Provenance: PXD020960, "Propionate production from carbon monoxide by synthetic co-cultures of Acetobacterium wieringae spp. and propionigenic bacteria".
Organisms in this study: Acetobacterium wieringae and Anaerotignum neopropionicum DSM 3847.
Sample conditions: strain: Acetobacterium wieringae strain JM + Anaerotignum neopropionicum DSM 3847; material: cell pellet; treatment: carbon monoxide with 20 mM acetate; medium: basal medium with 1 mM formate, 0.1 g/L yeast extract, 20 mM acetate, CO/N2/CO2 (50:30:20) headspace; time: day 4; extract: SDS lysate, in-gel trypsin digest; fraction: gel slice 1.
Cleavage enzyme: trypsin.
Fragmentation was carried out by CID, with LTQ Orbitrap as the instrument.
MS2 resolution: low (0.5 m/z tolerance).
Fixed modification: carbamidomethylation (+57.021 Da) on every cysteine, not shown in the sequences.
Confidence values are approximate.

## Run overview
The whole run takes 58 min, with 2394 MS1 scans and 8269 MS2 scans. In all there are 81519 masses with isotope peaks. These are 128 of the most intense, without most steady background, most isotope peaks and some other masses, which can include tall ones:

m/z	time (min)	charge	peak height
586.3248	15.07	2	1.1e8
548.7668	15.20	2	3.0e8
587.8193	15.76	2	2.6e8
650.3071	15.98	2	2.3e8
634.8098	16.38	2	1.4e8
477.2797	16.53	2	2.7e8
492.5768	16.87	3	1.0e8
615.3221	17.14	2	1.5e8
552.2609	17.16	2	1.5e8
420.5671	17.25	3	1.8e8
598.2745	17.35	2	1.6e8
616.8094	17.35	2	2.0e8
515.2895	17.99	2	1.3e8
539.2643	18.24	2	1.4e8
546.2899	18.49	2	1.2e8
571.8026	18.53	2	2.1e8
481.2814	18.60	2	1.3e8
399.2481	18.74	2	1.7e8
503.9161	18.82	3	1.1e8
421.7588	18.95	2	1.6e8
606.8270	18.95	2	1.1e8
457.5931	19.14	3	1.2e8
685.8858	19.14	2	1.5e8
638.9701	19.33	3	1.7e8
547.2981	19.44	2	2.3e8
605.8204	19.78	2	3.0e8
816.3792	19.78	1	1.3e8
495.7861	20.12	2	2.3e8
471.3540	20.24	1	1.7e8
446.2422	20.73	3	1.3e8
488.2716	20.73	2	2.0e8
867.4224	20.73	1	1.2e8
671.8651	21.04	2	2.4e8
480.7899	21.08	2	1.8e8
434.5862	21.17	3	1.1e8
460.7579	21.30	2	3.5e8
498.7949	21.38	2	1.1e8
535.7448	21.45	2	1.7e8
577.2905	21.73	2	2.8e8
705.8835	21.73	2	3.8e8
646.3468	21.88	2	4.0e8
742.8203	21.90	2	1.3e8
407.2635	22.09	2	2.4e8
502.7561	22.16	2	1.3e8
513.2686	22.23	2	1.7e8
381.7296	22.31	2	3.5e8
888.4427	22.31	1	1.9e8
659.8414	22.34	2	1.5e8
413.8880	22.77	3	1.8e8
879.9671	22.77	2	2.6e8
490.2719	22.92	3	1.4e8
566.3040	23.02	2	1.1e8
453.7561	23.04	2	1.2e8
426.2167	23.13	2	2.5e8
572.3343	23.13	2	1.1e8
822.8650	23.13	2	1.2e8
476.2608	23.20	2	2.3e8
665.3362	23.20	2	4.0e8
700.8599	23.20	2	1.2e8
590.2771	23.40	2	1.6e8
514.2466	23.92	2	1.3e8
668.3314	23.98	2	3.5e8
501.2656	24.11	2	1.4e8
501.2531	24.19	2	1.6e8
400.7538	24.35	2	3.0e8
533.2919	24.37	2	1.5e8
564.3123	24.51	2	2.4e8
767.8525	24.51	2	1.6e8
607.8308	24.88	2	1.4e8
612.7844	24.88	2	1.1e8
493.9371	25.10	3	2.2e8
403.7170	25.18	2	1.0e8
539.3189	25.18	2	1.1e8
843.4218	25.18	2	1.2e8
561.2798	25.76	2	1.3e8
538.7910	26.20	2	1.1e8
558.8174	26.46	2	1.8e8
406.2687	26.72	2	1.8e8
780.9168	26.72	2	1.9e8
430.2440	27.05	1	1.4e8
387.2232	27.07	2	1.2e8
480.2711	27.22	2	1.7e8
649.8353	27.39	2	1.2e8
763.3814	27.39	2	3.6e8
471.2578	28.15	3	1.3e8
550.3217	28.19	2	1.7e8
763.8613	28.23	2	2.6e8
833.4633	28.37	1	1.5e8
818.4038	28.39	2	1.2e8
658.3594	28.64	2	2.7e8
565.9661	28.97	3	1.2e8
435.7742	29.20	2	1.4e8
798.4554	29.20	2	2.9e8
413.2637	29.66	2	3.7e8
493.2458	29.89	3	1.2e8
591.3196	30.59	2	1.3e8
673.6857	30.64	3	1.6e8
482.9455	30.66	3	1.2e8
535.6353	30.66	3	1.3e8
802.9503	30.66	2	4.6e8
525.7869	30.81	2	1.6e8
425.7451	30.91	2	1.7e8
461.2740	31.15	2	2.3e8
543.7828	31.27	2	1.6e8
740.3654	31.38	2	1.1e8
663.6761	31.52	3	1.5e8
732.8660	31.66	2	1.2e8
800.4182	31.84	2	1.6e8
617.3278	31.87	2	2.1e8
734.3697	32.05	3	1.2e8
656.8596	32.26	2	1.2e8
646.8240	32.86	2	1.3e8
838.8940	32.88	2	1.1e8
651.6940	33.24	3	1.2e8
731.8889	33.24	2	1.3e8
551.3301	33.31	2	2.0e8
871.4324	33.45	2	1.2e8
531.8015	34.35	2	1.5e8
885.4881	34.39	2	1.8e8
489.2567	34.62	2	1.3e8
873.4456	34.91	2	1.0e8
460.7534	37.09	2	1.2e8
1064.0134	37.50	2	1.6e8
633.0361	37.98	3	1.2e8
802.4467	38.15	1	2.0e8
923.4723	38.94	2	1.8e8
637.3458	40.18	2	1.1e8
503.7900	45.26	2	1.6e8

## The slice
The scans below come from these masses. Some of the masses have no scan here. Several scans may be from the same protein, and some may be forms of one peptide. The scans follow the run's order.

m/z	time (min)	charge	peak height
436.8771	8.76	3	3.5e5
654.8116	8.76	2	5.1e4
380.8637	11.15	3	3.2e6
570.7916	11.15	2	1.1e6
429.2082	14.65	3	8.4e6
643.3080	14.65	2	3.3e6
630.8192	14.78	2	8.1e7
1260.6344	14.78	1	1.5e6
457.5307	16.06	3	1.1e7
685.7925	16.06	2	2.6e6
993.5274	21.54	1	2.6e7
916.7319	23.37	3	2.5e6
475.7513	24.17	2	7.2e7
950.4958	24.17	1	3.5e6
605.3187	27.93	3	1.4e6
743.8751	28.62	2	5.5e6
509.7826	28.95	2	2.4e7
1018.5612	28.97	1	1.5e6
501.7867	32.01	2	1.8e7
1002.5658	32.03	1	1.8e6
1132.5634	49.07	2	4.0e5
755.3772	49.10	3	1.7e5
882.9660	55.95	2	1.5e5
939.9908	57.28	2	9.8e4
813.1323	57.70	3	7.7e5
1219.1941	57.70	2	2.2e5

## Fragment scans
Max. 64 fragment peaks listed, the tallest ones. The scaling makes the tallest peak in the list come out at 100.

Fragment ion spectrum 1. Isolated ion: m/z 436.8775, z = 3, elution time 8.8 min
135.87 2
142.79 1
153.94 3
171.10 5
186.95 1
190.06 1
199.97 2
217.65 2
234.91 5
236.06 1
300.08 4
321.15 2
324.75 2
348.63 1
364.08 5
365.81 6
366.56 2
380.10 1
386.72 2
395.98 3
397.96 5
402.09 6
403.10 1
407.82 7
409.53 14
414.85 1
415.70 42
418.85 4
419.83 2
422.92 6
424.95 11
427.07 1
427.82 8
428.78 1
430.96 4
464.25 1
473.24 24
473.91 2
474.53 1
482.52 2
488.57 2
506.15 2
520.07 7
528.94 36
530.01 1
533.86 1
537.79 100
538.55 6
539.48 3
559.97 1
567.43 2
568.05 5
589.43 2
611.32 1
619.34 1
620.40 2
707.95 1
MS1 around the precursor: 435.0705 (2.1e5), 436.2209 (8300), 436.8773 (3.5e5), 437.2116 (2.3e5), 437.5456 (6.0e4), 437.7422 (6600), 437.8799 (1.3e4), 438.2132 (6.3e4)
Fragment assignments: y7^2+ (422.92), y8^2+ (473.24), y9^2+ (537.79), b3 (364.08), b10^2+ (568.05), y9-H2O^2+ (528.94)
Leading candidate: SM[+15.9949]ETLNENAKR
How sure: firm, 99%

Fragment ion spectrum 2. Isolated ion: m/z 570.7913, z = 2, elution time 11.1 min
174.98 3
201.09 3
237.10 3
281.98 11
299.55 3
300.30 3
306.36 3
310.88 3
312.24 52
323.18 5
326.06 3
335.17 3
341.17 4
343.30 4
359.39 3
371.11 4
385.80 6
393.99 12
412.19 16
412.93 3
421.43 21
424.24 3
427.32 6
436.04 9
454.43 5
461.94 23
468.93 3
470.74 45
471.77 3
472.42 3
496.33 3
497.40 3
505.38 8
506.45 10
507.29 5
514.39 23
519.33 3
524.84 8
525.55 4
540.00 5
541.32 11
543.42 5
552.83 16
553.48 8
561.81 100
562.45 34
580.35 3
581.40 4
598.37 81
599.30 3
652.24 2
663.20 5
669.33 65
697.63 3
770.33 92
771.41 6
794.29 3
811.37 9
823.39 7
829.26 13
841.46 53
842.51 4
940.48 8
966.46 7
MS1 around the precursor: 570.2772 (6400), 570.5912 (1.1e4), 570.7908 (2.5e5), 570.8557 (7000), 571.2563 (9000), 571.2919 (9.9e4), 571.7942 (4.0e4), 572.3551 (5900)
Fragment assignments: y2 (312.24), y3 (427.32), y4 (541.32), y5 (598.37), y6 (669.33), y6^2+ (335.17), y7 (770.33), y7^2+ (385.80), y8 (841.46), y8^2+ (421.43), y9 (940.48), y9^2+ (470.74), y10^2+ (514.39), b2 (201.09), b3 (300.30), b5 (472.42), b6 (543.42), b10 (966.46), y5-H2O (580.35), y8-H2O (823.39), y8-H2O^2+ (412.19), y9-H2O^2+ (461.94), y10-H2O^2+ (505.38), b9-H2O (811.37), a4 (343.30), p-H2O^2+ (561.81), y5 13C (599.30), y7 13C (771.41), y8 13C (842.51)
Leading candidate: ISVATAGNDHR
How sure: firm, 99%

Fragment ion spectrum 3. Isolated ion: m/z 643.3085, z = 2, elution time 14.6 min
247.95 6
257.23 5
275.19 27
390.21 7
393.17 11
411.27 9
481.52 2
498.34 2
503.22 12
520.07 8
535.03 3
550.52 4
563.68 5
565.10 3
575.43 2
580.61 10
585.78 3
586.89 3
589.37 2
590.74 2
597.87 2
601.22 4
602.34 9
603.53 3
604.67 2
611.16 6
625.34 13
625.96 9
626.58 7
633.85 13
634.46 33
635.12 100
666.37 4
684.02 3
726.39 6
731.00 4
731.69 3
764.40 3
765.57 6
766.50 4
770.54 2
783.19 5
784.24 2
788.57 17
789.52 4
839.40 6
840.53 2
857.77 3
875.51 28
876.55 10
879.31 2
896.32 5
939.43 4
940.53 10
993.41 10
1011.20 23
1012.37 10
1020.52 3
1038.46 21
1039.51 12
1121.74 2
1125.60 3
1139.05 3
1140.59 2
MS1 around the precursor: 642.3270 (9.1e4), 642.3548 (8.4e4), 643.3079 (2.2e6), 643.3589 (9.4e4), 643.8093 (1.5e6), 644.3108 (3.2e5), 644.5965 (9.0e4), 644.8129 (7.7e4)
Fragment assignments: y2 (275.19), y3 (390.21), y4 (503.22), y5 (602.34), y7 (788.57), y8 (875.51), y9 (1038.46), y9^2+ (520.07), y10 (1125.60), b2 (247.95), b3 (411.27), b7 (783.19), b8 (896.32), b9 (1011.20), y2-H2O (257.23), y7-H2O (770.54), y9-H2O (1020.52), b3-H2O (393.17), b9-H2O (993.41), p-H2O^2+ (634.46), p-NH3^2+ (635.12), y5 13C (603.53), b7 13C (784.24), y7 13C (789.52), y8 13C (876.55), b9 13C (1012.37), y9 13C (1039.51)
Leading candidate: CSYSGEVLDKK
How sure: firm, 99%

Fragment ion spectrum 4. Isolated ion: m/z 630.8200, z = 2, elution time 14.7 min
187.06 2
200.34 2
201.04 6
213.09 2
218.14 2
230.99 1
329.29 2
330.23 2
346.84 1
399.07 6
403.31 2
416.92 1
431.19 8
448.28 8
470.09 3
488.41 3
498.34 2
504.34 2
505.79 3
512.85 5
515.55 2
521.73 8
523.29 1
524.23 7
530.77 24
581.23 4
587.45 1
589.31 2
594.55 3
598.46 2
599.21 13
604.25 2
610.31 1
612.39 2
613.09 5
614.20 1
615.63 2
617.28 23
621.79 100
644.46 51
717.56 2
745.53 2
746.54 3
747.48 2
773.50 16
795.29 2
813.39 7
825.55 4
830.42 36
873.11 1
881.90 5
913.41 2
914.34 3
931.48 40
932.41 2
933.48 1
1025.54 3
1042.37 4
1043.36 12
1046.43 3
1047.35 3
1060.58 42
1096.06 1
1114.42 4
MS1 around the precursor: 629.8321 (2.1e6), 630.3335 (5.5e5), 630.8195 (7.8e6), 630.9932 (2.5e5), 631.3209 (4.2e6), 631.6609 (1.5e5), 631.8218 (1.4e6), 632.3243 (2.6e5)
Fragment assignments: y4 (448.28), y6 (644.46), y7 (773.50), y8 (830.42), y9 (931.48), y10 (1060.58), y10^2+ (530.77), b5 (488.41), b6 (617.28), b10 (1043.36), b11 (1114.42), y10-H2O (1042.37), b5-H2O (470.09), b6-H2O (599.21), b10-H2O (1025.54), p-H2O^2+ (621.79), y9 13C (932.41)
Leading candidate: SIETGEPVTEAK
How sure: firm, 99%

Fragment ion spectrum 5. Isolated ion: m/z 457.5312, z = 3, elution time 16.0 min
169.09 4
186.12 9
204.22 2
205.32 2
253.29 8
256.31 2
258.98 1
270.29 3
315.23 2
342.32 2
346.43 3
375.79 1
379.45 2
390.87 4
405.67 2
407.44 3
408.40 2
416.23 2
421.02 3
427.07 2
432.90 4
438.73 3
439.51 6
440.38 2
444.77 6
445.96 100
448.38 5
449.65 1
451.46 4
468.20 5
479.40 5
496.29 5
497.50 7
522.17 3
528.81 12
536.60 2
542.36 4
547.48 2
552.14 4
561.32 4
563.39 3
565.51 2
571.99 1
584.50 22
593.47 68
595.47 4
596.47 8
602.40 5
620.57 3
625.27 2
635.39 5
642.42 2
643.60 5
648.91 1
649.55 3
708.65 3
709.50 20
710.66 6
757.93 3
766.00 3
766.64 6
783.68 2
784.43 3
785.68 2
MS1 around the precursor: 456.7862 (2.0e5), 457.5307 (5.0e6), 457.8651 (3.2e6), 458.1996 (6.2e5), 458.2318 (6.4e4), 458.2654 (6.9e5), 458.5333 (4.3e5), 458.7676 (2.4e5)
Fragment assignments: y4 (542.36), y8^2+ (528.81), y9^2+ (593.47), b2 (186.12), y9-H2O^2+ (584.50)
Leading candidate: GQEM[+15.9949]ETHYFGR
How sure: fair, 80%
Next best: anything else [speculative, 20%]

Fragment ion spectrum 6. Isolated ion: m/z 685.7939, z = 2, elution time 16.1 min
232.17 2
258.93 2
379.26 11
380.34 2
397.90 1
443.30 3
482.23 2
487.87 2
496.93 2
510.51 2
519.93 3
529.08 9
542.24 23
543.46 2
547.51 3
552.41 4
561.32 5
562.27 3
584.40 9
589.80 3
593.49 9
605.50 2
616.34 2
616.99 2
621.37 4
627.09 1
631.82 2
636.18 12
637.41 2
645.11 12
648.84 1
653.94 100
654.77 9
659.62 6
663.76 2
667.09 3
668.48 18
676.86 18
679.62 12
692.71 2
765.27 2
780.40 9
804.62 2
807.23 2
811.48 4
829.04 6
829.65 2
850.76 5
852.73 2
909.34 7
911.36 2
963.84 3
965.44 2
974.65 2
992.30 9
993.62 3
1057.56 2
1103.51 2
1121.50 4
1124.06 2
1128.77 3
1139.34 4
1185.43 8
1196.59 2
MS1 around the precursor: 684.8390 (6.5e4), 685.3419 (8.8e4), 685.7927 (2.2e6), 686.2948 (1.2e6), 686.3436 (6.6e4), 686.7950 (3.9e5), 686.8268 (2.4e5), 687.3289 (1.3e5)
Fragment assignments: y3 (379.26), y4 (542.24), y6 (780.40), y7 (909.34), y8^2+ (529.08), y9 (1185.43), y9^2+ (593.49), b8 (992.30), b9 (1139.34), y9-H2O^2+ (584.40), b9-H2O (1121.50), p-H2O^2+ (676.86), y3 13C (380.34)
Leading candidate: GQEM[+15.9949]ETHYFGR
How sure: firm, 99%

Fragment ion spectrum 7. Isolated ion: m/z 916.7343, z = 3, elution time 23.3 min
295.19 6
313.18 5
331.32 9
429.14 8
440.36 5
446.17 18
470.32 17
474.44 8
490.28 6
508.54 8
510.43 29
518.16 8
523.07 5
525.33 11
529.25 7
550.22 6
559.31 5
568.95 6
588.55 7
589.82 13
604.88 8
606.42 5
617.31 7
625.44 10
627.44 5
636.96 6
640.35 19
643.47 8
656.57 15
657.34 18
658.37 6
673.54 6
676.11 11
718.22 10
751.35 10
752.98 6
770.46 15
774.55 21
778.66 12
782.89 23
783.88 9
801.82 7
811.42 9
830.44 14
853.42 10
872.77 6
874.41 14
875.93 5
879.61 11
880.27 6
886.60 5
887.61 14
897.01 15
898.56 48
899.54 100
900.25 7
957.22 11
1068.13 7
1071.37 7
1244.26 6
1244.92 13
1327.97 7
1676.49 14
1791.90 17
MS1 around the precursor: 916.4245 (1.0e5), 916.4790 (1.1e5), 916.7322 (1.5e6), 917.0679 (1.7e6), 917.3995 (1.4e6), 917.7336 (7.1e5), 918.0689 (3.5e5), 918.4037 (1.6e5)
Fragment assignments: -
Leading candidate: no reliable match

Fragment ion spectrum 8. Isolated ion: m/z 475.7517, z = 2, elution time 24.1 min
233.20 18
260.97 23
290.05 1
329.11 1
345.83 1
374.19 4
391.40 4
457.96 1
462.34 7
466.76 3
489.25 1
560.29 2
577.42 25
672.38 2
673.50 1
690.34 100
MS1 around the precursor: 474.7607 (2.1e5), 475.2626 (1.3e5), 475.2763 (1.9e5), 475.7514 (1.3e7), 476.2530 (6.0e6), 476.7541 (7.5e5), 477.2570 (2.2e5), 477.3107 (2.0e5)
Fragment assignments: y3 (391.40), y4 (462.34), y5 (577.42), y6 (690.34), b2 (260.97), b4 (489.25), a2 (233.20), p-H2O^2+ (466.76)
Leading candidate: FIIDATDR
How sure: firm, 99%

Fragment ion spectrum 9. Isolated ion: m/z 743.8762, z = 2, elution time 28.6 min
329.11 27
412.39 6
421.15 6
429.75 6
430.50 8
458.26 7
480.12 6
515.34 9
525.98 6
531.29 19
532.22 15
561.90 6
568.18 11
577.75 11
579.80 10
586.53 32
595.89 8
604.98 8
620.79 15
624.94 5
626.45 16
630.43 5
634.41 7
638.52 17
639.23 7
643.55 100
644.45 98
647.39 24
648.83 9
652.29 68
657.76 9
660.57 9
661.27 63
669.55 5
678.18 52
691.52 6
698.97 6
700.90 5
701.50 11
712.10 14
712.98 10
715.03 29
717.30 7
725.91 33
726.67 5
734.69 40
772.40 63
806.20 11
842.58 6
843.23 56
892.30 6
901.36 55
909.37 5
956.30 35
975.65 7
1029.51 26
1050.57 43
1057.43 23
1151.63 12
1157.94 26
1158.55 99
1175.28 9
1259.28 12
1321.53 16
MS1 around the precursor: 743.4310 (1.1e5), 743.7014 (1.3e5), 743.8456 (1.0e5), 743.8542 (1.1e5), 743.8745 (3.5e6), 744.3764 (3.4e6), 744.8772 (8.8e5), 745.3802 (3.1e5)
Fragment assignments: y3 (458.26), y5 (715.03), y7 (843.23), y8 (956.30), y9 (1057.43), y11 (1259.28), b5 (531.29), b7 (701.50), b8 (772.40), b9 (901.36), b10 (1029.51), b10^2+ (515.34), b11^2+ (579.80), b12 (1321.53), b12^2+ (661.27), y4-H2O (568.18), b4-H2O (412.39), b6-H2O (626.45), y2 or b3 (329.11), y10 or b11 (1158.55), p-H2O^2+ (734.69)
Leading candidate: KVTTTIGAEQEYF
How sure: firm, 99%

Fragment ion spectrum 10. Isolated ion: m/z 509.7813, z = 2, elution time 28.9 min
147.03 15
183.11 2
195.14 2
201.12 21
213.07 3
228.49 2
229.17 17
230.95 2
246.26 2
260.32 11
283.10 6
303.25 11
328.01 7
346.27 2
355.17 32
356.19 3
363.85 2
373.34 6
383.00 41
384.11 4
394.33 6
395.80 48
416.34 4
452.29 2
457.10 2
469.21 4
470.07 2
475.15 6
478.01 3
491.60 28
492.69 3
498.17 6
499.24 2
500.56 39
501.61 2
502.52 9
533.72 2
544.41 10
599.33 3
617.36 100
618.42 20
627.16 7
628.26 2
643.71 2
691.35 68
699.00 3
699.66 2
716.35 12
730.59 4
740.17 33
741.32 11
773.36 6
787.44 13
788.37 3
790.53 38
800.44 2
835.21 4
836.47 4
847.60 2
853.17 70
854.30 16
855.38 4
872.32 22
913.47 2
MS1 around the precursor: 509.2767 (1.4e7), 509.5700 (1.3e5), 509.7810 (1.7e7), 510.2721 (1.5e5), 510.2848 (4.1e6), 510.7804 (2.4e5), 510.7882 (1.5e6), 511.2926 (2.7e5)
Fragment assignments: y1 (147.03), y2 (246.26), y3 (303.25), y4 (416.34), y5 (544.41), y6 (691.35), y6^2+ (346.27), y7 (790.53), y7^2+ (395.80), y8^2+ (452.29), b2 (229.17), b3 (328.01), b4 (475.15), b6 (716.35), b8 (872.32), b4-H2O (457.10), a2 (201.12), p-H2O^2+ (500.56)
Leading candidate: DLVM[+15.9949]QLGVK
How sure: good, 90%

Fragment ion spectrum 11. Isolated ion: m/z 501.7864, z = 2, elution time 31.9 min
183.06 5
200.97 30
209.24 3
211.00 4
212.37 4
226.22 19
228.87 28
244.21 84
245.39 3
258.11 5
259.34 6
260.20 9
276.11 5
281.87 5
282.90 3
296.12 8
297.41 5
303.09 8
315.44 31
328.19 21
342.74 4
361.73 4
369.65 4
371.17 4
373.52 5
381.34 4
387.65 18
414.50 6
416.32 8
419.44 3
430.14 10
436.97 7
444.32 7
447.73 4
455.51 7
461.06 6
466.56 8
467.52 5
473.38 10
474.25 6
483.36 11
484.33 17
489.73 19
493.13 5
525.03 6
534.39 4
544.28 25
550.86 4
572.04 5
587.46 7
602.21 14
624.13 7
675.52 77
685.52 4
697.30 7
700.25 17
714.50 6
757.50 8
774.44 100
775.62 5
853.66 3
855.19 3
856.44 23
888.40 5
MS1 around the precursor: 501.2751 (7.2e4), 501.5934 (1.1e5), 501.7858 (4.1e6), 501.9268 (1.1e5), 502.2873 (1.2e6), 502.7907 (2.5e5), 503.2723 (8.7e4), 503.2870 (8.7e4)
Relative to scan 10, this peptide measures about 15.99 Da lighter. Shared peaks include scan 10's b2, b3, y3, y4 and y5. Shifted by that mass, divided by the ion's charge: that scan's b6 to 700.25, b8 to 856.44, y6 to 675.52, y7 to 774.44, y7^2+ to 387.65.
Fragment assignments: y3 (303.09), y4 (416.32), y5 (544.28), y6 (675.52), y7 (774.44), y7^2+ (387.65), b2 (228.87), b3 (328.19), b5 (587.46), b6 (700.25), b8 (856.44), b2-H2O (211.00), a2 (200.97), y7 13C (775.62)
Leading candidate: DLVMQLGVK
How sure: firm, 99%

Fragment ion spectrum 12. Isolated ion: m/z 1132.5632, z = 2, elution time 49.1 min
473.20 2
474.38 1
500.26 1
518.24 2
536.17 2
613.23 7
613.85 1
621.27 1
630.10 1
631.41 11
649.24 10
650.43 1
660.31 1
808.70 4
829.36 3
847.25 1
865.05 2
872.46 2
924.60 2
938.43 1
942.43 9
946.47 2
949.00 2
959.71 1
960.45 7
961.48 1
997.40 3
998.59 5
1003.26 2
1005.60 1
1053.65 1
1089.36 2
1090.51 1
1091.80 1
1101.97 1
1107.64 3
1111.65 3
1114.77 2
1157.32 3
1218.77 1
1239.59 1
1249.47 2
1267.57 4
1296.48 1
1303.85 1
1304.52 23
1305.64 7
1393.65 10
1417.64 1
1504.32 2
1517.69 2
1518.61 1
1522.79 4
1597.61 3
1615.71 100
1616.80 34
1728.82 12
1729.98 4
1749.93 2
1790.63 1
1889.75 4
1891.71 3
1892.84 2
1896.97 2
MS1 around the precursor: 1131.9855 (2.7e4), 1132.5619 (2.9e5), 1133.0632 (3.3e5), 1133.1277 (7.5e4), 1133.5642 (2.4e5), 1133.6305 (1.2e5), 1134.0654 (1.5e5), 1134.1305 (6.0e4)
Fragment assignments: y6 (660.31), y9 (997.40), y10 (1157.32), y11 (1304.52), y14 (1615.71), y15 (1728.82), y15^2+ (865.05), y16 (1891.71), y16^2+ (946.47), b6 (649.24), b9 (960.45), b10 (1107.64), b11 (1267.57), b13 (1517.69), b17 (1889.75), y14-H2O (1597.61), b5-H2O (518.24), b6-H2O (631.41), b8-H2O (829.36), b9-H2O (942.43), b6 13C (650.43), b9 13C (961.48), y11 13C (1305.64), y14 13C (1616.80), y15 13C (1729.98), y16 13C (1892.84)
Leading candidate: GTTLYIPTIFCSYSGEVLDK
How sure: firm, 99%

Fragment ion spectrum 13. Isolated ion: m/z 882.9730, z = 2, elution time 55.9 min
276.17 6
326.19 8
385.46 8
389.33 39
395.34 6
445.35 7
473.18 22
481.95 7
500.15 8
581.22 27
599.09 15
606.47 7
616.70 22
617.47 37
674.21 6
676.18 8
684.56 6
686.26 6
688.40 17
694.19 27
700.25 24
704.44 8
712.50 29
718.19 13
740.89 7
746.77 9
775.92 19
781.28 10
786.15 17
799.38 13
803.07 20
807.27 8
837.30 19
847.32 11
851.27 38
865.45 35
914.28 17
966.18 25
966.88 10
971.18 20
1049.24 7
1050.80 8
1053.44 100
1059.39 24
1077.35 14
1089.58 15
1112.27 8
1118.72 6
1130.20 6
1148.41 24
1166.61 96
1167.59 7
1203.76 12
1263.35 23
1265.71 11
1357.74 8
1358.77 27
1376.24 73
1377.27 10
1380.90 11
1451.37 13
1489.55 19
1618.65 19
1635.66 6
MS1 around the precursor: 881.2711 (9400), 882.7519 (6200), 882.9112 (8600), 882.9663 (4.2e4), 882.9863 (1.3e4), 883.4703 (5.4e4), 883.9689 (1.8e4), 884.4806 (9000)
Fragment assignments: y2 (276.17), y3 (389.33), y5 (617.47), y6 (688.40), y7 (851.27), y8 (966.18), y9 (1053.44), y10 (1166.61), y11 (1265.71), y13 (1451.37), y14^2+ (775.92), b5 (500.15), b6 (599.09), b7 (712.50), b8 (799.38), b9 (914.28), b10 (1077.35), b11 (1148.41), b12 (1263.35), b13 (1376.24), b14 (1489.55), b15 (1618.65), b5-H2O (481.95), b6-H2O (581.22), b7-H2O (694.19), b8-H2O (781.28), b10-H2O (1059.39), a10 (1049.24), y10 13C (1167.59), b13 13C (1377.27)
Leading candidate: TIVADVLSDYADILEK
How sure: firm, 99%

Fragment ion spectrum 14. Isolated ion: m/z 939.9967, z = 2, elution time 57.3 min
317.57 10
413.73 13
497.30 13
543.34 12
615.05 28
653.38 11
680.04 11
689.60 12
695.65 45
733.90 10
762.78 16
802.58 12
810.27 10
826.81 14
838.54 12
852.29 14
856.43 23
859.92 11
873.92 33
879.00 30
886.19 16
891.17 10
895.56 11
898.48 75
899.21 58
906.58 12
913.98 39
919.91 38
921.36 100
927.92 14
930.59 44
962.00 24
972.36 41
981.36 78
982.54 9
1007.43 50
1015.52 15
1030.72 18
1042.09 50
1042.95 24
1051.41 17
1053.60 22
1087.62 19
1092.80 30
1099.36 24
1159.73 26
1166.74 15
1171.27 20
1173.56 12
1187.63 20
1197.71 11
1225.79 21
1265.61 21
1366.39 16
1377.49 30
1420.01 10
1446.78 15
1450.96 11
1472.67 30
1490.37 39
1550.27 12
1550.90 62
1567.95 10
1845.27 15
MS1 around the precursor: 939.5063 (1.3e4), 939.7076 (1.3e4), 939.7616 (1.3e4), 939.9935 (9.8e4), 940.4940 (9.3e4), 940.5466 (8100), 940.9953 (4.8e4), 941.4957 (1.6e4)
Relative to scan 13, this peptide measures about 114.05 Da heavier. Recurring here: scan 13's y9, y10 and y11. Moved by the same mass: that scan's b12 to 1377.49 (b13 here).
Fragment assignments: y9 (1053.60), y10 (1166.74), y11 (1265.61), y14 (1550.90), b13 (1377.49), b7-H2O (695.65), b9-H2O (895.56), b11-H2O (1173.56), b14-H2O (1472.67), p-H2O^2+ (930.59)
Leading candidate: NTIVADVLSDYADILEK
How sure: tentative, 55%
Next best: anything else [tentative, 45%]

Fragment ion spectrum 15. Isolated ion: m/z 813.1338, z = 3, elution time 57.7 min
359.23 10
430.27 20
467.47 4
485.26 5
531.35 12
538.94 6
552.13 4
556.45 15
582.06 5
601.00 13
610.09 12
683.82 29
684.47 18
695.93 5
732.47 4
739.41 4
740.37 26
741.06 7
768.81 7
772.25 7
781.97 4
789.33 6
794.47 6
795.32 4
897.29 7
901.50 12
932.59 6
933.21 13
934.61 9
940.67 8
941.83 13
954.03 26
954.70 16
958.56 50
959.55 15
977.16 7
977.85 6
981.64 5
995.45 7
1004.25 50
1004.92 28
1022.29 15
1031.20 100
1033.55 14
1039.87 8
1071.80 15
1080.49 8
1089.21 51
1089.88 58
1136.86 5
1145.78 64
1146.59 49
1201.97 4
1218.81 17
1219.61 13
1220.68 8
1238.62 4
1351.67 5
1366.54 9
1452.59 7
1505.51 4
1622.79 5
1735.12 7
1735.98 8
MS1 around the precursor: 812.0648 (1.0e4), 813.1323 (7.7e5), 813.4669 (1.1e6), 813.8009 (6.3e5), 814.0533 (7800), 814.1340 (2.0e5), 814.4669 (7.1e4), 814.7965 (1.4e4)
Fragment assignments: y3 (359.23), y4 (430.27), y5 (531.35), y8 (901.50), y9 (958.56), y10 (1071.80), y11 (1218.81), y18^2+ (941.83), y19^2+ (977.16), b5 (485.26), b10 (934.61), b11 (1033.55), b14^2+ (683.82), b15^2+ (740.37), b19^2+ (954.03), b20^2+ (1004.25), b21^2+ (1039.87), b22^2+ (1089.88), y18-H2O^2+ (932.59), b20-H2O^2+ (995.45), b21-H2O^2+ (1031.20), b22-H2O^2+ (1080.49), y11^2+ or b13^2+ (610.09), y9 13C (959.55)
Leading candidate: LGANEAPPAIVSVFLGEQLTAVLK
How sure: firm, 99%

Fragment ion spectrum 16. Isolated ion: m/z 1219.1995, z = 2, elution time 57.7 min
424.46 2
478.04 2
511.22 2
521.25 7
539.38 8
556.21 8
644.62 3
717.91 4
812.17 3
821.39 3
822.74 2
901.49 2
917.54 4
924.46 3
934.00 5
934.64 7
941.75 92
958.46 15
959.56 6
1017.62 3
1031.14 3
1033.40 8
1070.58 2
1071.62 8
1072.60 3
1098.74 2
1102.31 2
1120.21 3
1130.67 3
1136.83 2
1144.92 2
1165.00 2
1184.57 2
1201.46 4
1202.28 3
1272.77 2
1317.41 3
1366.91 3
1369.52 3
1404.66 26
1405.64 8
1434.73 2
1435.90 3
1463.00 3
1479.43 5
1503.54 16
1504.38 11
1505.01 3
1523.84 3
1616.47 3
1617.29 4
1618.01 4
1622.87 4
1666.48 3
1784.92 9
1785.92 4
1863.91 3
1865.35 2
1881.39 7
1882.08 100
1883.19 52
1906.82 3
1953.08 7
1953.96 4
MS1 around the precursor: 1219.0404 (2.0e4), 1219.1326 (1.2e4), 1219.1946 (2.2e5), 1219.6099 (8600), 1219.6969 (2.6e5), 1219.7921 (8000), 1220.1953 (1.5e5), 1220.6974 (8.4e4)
The same neutral mass as scan 15, in a different charge state and at about the same time. Shared peaks include scan 15's b11, y8, y9, y10 and y18^2+.
Fragment assignments: y8 (901.49), y9 (958.46), y10 (1071.62), y13 (1404.66), y14 (1503.54), y17 (1784.92), y18 (1882.08), y18^2+ (941.75), y19 (1953.08), y21^2+ (1098.74), b6 (556.21), b9 (821.39), b11 (1033.40), b19 (1906.82), y18-H2O (1863.91), b6-NH3 (539.38), b10-NH3 (917.54), y9 13C (959.56), y10 13C (1072.60), y13 13C (1405.64), y14 13C (1504.38), y17 13C (1785.92), y18 13C (1883.19), y19 13C (1953.96)
Leading candidate: LGANEAPPAIVSVFLGEQLTAVLK
How sure: good, 90%

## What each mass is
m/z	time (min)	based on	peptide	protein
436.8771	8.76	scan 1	SM[+15.9949]ETLNENAKR	Glutamine synthetase type III (A0A5D0WUB8)
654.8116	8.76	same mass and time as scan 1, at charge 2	SM[+15.9949]ETLNENAKR	Glutamine synthetase type III (A0A5D0WUB8)
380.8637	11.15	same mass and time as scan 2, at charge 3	ISVATAGNDHR	Glutamine synthetase type III (A0A5D0WUB8)
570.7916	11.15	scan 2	ISVATAGNDHR	Glutamine synthetase type III (A0A5D0WUB8)
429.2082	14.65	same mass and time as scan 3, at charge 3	CSYSGEVLDKK	Glutamine synthetase type III (A0A5D0WUB8)
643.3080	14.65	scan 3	CSYSGEVLDKK	Glutamine synthetase type III (A0A5D0WUB8)
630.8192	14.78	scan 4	SIETGEPVTEAK	Glutamine synthetase type III (A0A5D0WUB8)
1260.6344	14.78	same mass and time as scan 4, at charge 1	SIETGEPVTEAK	Glutamine synthetase type III (A0A5D0WUB8)
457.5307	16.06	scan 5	GQEM[+15.9949]ETHYFGR (uncertain)	Glutamine synthetase type III (A0A5D0WUB8), if the peptide is right
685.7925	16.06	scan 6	GQEM[+15.9949]ETHYFGR	Glutamine synthetase type III (A0A5D0WUB8)
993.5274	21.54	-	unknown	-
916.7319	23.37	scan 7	unknown	-
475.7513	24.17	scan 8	FIIDATDR	Glutamine synthetase type III (A0A5D0WUB8)
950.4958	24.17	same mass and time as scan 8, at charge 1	FIIDATDR	Glutamine synthetase type III (A0A5D0WUB8)
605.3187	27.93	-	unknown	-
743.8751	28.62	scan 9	KVTTTIGAEQEYF	Glutamine synthetase type III (A0A5D0WUB8)
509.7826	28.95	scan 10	DLVM[+15.9949]QLGVK	Glutamine synthetase type III (A0A5D0WUB8)
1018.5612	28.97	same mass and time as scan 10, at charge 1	DLVM[+15.9949]QLGVK	Glutamine synthetase type III (A0A5D0WUB8)
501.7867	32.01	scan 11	DLVMQLGVK	Glutamine synthetase type III (A0A5D0WUB8)
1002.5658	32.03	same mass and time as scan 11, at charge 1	DLVMQLGVK	Glutamine synthetase type III (A0A5D0WUB8)
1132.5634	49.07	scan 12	GTTLYIPTIFCSYSGEVLDK	Glutamine synthetase type III (A0A5D0WUB8)
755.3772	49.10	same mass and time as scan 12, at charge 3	GTTLYIPTIFCSYSGEVLDK	Glutamine synthetase type III (A0A5D0WUB8)
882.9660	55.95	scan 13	TIVADVLSDYADILEK	Glutamine synthetase type III (A0A5D0WUB8)
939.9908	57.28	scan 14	NTIVADVLSDYADILEK (uncertain)	Glutamine synthetase type III (A0A5D0WUB8), if the peptide is right
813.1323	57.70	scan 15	LGANEAPPAIVSVFLGEQLTAVLK	Glutamine synthetase type III (A0A5D0WUB8)
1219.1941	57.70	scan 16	LGANEAPPAIVSVFLGEQLTAVLK	Glutamine synthetase type III (A0A5D0WUB8)

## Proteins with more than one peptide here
- Scans 1, 2, 3, 4, 6, 8, 9, 10, 11, 12, 13, 15 and 16: 11 peptides of Glutamine synthetase type III (FXB42_03820, A0A5D0WUB8). These scans cover residues 140-160, 166-176, 187-199, 227-237, 368-423, 428-435 and 468-483 of its 697 residues. Scans 5 and 14 may belong here too.